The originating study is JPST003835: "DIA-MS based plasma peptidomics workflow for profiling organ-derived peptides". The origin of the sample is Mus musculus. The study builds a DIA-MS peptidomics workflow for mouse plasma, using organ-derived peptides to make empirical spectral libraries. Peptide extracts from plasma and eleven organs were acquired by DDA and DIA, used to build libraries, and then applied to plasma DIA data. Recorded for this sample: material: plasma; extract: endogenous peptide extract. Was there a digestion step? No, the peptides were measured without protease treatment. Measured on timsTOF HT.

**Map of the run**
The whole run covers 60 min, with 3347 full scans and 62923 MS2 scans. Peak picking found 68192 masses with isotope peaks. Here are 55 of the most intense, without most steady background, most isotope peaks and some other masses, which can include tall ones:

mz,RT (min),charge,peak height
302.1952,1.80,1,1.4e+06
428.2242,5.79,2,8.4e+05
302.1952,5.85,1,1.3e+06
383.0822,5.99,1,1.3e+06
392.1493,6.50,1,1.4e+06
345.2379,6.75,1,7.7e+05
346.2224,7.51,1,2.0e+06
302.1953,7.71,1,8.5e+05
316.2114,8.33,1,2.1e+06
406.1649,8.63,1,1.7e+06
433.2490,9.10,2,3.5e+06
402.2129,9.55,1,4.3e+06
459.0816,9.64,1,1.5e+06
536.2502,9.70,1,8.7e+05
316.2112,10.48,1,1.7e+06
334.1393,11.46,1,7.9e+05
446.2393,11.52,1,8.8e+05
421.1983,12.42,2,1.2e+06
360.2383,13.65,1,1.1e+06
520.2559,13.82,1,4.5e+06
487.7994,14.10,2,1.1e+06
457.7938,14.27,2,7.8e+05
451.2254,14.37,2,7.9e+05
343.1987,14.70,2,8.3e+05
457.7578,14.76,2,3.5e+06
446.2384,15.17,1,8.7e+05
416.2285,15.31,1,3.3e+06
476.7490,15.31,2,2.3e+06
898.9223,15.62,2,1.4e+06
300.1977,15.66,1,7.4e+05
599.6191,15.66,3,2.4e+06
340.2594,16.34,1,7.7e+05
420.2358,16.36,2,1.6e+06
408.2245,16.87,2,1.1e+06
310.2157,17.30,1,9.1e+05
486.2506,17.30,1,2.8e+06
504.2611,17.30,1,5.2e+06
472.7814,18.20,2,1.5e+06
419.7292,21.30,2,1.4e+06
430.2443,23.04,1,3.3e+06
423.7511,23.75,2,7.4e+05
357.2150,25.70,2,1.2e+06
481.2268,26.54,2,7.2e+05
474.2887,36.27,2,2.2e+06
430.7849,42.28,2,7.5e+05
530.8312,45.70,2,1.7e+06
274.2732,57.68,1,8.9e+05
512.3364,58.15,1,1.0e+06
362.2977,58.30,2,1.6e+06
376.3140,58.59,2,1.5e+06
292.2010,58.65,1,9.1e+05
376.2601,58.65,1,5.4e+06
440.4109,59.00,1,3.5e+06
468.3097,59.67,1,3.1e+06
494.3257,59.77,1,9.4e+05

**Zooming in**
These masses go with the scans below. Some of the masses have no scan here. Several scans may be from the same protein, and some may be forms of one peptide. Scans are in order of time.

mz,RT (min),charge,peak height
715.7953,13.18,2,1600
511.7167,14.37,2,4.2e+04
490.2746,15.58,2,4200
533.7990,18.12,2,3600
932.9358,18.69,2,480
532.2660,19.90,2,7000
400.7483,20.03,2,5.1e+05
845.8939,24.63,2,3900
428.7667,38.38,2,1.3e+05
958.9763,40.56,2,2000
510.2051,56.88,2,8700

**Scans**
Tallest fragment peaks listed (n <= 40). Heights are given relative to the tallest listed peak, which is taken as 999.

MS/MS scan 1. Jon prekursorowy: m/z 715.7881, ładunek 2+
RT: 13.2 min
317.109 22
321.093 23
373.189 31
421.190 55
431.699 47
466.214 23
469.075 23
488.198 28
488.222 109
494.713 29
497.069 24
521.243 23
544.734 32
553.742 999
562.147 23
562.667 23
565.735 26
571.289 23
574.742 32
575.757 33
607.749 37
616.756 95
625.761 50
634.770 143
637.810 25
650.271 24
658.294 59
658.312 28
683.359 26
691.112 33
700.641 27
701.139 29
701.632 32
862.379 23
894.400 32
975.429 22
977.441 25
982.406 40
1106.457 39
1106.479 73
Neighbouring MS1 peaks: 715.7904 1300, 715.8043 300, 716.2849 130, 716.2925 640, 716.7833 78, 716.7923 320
Putative peptide: DTRSSTCSSGEDSV
Certainty: 40%
Protein: Fibroblast growth factor receptor 1 (Fgfr1, P16092), if the peptide is right
What each peak is: [(373.189, "b(3)"), (488.198, "y(5)-H2O"), (607.749, "y(12)++"), (982.406, "b(10)")]

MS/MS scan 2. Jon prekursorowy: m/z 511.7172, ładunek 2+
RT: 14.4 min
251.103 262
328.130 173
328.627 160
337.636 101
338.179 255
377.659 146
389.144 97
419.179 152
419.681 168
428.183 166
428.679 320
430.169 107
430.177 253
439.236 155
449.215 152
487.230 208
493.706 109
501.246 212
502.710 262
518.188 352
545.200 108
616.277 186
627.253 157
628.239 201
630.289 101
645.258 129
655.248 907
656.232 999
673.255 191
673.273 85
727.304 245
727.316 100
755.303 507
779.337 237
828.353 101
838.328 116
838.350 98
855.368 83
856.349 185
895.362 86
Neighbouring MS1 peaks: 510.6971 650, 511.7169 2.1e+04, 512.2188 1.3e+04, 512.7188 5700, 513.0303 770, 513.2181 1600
Putative peptide: QDYEHVTM
Certainty: 99%
Protein: Spectrin beta chain, non-erythrocytic 1 (Sptbn1, Q62261)
What each peak is: [(251.103, "y(2)"), (328.130, "b(5)-H2O++"), (338.179, "int(HVT)"), (377.659, "b(6)-H2O++"), (389.144, "b(3)-H2O"), (428.183, "b(7)-H2O++"), (428.679, "b(7)-NH3++"), (430.169, "int(YEH)"), (487.230, "y(4)"), (502.710, "prec-H2O++"), (518.188, "b(4)-H2O"), (545.200, "int(DYEH)"), (616.277, "y(5)"), (645.258, "a(5)"), (655.248, "b(5)-H2O"), (656.232, "b(5)-NH3"), (673.255, "b(5)"), (755.303, "b(6)-NH3"), (779.337, "y(6)"), (855.368, "b(7)-H2O"), (856.349, "b(7)-NH3")]

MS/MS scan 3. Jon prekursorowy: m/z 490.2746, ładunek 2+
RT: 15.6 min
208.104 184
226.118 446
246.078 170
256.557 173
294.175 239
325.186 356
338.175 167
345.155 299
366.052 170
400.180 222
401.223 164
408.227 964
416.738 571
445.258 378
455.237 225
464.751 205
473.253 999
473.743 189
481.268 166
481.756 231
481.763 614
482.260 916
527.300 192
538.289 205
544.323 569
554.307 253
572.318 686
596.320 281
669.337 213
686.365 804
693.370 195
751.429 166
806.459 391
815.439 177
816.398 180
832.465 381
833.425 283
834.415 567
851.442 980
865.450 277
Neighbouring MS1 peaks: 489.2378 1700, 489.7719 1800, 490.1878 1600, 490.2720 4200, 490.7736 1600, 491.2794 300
Putative peptide: KGTWVNKF
Certainty: 99%
Protein: Heparin cofactor 2 (Serpind1, P49182)
What each peak is: [(345.155, "int(GTW)"), (408.227, "y(3)"), (445.258, "a(4)"), (455.237, "b(4)-H2O"), (473.253, "b(4)"), (481.268, "prec-H2O++"), (481.756, "prec-NH3++"), (544.323, "a(5)"), (554.307, "b(5)-H2O"), (572.318, "b(5)"), (669.337, "b(6)-NH3"), (686.365, "b(6)"), (693.370, "y(5)"), (833.425, "y(7)-H2O"), (834.415, "y(7)-NH3"), (851.442, "y(7)")]

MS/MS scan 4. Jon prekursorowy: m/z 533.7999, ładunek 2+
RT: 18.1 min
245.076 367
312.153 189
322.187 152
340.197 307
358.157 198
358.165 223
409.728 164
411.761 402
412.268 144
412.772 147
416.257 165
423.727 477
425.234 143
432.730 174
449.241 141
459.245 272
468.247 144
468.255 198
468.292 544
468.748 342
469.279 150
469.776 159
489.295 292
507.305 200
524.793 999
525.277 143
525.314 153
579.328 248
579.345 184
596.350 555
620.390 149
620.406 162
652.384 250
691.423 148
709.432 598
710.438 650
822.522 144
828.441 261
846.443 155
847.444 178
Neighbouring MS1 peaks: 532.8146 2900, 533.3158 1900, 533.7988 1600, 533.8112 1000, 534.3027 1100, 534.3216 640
Putative peptide: EDLLQKHAL
Certainty: 99%
Protein: Spectrin beta chain, non-erythrocytic 1 (Sptbn1, Q62261)
What each peak is: [(245.076, "b(2)"), (322.187, "y(3)-H2O"), (340.197, "y(3)"), (358.157, "b(3)"), (411.761, "y(7)++"), (423.727, "b(7)-H2O++"), (432.730, "b(7)++"), (459.245, "b(8)-H2O++"), (468.247, "b(8)++"), (468.292, "y(4)"), (469.279, "y(8)++"), (469.776, "y(8)++ isotope"), (507.305, "int(LQKH)"), (524.793, "prec-H2O++"), (525.277, "prec-NH3++"), (579.328, "y(5)-NH3"), (596.350, "y(5)"), (709.432, "y(6)"), (822.522, "y(7)"), (846.443, "b(7)-H2O")]

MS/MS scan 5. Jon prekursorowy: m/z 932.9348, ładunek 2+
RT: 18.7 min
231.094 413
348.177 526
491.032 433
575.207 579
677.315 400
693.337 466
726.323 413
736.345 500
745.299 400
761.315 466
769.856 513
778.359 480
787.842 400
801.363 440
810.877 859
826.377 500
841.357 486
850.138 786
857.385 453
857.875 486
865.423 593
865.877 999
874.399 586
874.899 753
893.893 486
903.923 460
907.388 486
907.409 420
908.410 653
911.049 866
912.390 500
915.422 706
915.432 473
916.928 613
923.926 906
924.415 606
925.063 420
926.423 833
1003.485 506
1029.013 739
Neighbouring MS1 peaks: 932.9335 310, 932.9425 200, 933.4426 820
Putative peptide: EFQREALENANTNTEV
Certainty: 90%
Protein: Charged multivesicular body protein 4b (Chmp4b, Q9D8B3)
What each peak is: [(348.177, "y(3)"), (677.315, "y(6)"), (693.337, "b(12)-H2O++"), (801.363, "b(14)-NH3++"), (865.877, "b(15)-NH3++"), (874.399, "b(15)++"), (874.899, "b(15)++ isotope"), (923.926, "prec-H2O++"), (924.415, "prec-NH3++"), (1003.485, "b(8)")]

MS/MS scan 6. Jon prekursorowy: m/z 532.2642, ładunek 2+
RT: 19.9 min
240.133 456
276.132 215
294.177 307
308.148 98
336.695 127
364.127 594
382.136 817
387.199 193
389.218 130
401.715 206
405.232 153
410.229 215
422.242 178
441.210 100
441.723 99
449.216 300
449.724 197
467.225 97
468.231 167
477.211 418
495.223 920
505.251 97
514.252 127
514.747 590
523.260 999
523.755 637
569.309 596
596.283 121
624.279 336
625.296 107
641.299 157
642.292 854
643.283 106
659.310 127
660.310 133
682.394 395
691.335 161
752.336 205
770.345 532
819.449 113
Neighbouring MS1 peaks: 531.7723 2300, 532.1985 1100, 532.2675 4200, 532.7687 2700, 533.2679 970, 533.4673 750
Putative peptide: EDHIFQKF
Certainty: 99%
Protein: Programmed cell death protein 2 (Pdcd2, P46718)
What each peak is: [(276.132, "int(FQ)"), (294.177, "y(2)"), (364.127, "b(3)-H2O"), (382.136, "b(3)"), (389.218, "int(IFQ)"), (401.715, "y(6)-NH3++"), (410.229, "y(6)++"), (422.242, "y(3)"), (441.210, "b(7)-NH3++"), (449.724, "b(7)++"), (467.225, "a(4)"), (477.211, "b(4)-H2O"), (495.223, "b(4)"), (523.260, "prec-H2O++"), (523.755, "prec-NH3++"), (569.309, "y(4)"), (624.279, "b(5)-H2O"), (642.292, "b(5)"), (682.394, "y(5)"), (752.336, "b(6)-H2O"), (770.345, "b(6)"), (819.449, "y(6)")]

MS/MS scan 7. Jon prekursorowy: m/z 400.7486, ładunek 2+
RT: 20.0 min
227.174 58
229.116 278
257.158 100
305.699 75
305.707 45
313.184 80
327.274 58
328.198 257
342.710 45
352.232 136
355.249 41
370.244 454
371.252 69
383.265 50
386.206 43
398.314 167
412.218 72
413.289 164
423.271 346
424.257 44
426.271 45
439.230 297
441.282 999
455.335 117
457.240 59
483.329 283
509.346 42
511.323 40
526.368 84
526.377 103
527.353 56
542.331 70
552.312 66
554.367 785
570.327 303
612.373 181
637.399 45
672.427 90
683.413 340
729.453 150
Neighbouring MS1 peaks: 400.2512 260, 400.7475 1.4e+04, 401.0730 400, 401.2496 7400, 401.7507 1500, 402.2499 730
Putative peptide: AGAKIIEV
Certainty: 99%
Protein: Protein transport protein Sec61 subunit alpha isoform 2 (Sec61a2, Q9JLR1) (or a close relative)
What each peak is: [(227.174, "int(II)"), (229.116, "y(2)-H2O"), (328.198, "b(4)"), (370.244, "int(GAKI)"), (413.289, "a(5)"), (423.271, "b(5)-H2O"), (424.257, "b(5)-NH3"), (441.282, "b(5)"), (526.368, "a(6)"), (554.367, "b(6)"), (672.427, "y(6)"), (683.413, "b(7)"), (729.453, "y(7)")]

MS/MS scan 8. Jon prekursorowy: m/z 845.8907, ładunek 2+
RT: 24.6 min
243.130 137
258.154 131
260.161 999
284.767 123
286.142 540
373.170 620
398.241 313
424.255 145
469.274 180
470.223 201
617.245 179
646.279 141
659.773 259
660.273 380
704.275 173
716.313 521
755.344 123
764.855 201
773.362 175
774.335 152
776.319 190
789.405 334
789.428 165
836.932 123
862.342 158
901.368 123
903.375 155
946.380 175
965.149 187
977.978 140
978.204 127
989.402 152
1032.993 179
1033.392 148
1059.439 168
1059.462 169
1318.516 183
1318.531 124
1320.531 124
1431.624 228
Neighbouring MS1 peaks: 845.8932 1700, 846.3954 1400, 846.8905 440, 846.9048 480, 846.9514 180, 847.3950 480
Putative peptide: DAVSPTDSESSAGNILQ
Certainty: 90%
Protein: Heparin cofactor 2 (Serpind1, P49182)
What each peak is: [(243.130, "y(2)-NH3"), (260.161, "y(2)"), (286.142, "b(3)"), (373.170, "b(4)"), (398.241, "int(GNIL)"), (469.274, "y(4)-H2O"), (470.223, "b(5)"), (789.405, "y(8)"), (989.402, "b(10)"), (1318.531, "b(14)"), (1431.624, "b(15)")]

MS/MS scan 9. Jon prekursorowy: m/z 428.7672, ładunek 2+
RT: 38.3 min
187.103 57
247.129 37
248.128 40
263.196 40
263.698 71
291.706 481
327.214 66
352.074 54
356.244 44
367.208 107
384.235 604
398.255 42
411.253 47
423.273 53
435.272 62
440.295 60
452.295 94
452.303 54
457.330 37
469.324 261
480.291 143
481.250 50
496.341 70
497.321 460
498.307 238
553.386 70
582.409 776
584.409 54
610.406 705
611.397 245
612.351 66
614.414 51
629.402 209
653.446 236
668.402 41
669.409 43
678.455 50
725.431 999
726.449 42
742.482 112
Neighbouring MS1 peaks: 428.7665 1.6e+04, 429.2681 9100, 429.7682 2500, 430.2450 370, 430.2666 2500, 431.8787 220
Putative peptide: NLRILDL
Certainty: 85%
What each peak is: [(247.129, "y(2)"), (356.244, "a(3)"), (367.208, "b(3)-NH3"), (384.235, "b(3)"), (469.324, "a(4)"), (480.291, "b(4)-NH3"), (497.321, "b(4)"), (498.307, "int(RILD)"), (582.409, "a(5)"), (610.406, "b(5)"), (611.397, "y(5)-H2O"), (629.402, "y(5)"), (725.431, "b(6)"), (742.482, "y(6)")]

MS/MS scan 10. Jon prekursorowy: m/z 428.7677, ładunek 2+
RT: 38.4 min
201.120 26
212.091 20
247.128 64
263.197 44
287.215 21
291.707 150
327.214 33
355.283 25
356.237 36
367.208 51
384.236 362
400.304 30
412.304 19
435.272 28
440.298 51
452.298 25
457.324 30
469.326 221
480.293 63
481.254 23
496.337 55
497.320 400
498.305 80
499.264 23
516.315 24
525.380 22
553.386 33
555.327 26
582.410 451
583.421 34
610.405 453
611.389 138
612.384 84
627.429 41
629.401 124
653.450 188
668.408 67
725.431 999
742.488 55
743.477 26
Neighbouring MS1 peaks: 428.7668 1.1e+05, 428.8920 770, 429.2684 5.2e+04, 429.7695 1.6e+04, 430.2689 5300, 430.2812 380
The same precursor as scan 9 and at about the same time. Recurring here: scan 9's b(3), b(4), b(5), b(6), y(2), y(5) and y(6).
Putative peptide: NLRILDL
Certainty: 85%
What each peak is: [(247.128, "y(2)"), (356.237, "a(3)"), (367.208, "b(3)-NH3"), (384.236, "b(3)"), (469.326, "a(4)"), (480.293, "b(4)-NH3"), (497.320, "b(4)"), (498.305, "int(RILD)"), (582.410, "a(5)"), (610.405, "b(5)"), (611.389, "y(5)-H2O"), (629.401, "y(5)"), (725.431, "b(6)"), (742.488, "y(6)")]

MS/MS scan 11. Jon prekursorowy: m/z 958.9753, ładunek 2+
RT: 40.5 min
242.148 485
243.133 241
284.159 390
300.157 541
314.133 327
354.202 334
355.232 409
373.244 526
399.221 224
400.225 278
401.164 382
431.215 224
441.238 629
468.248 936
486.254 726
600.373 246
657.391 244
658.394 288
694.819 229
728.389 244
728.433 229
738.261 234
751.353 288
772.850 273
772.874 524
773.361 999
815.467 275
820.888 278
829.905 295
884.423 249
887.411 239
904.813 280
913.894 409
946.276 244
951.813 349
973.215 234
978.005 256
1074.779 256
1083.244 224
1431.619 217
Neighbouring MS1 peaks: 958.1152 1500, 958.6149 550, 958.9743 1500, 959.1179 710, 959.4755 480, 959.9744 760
Putative peptide: IDAVSPTDSESSAGNILQL
Certainty: 99%
Protein: Heparin cofactor 2 (Serpind1, P49182)
What each peak is: [(242.148, "y(2)-H2O"), (243.133, "y(2)-NH3"), (284.159, "int(VSP)"), (300.157, "b(3)"), (314.133, "int(PTD)"), (355.232, "y(3)-H2O"), (373.244, "y(3)"), (399.221, "b(4)"), (401.164, "int(SPTD)"), (468.248, "b(5)-H2O"), (486.254, "b(5)"), (600.373, "y(5)"), (657.391, "y(6)"), (728.433, "y(7)"), (815.467, "y(8)"), (1431.619, "b(15)")]

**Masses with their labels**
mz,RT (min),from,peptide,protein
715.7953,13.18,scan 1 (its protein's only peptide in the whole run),DTRSSTCSSGEDSV (only a guess),"Fgfr1, if the peptide is right (rests on one peptide)"
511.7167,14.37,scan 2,QDYEHVTM,Sptbn1
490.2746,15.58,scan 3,KGTWVNKF,Serpind1
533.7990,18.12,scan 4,EDLLQKHAL,Sptbn1
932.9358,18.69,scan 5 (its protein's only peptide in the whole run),EFQREALENANTNTEV,Chmp4b (rests on one peptide)
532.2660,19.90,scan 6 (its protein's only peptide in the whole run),EDHIFQKF,Pdcd2 (rests on one peptide)
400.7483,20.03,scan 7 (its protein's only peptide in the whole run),AGAKIIEV,Sec61a2 (or a close relative) (rests on one peptide)
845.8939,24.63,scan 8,DAVSPTDSESSAGNILQ,Serpind1
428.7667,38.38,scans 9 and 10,NLRILDL,-
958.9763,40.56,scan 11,IDAVSPTDSESSAGNILQL,Serpind1
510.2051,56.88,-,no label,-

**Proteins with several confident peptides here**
- Scans 2 and 4: 2 peptides of Spectrin beta chain, non-erythrocytic 1 (Sptbn1, Q62261). These scans cover residues 564-572 and 1728-1735 of its 2363 residues.
- Scans 3, 8 and 11: 3 peptides of Heparin cofactor 2 (Serpind1, P49182). These scans cover residues 77-95 and 275-282 of its 478 residues.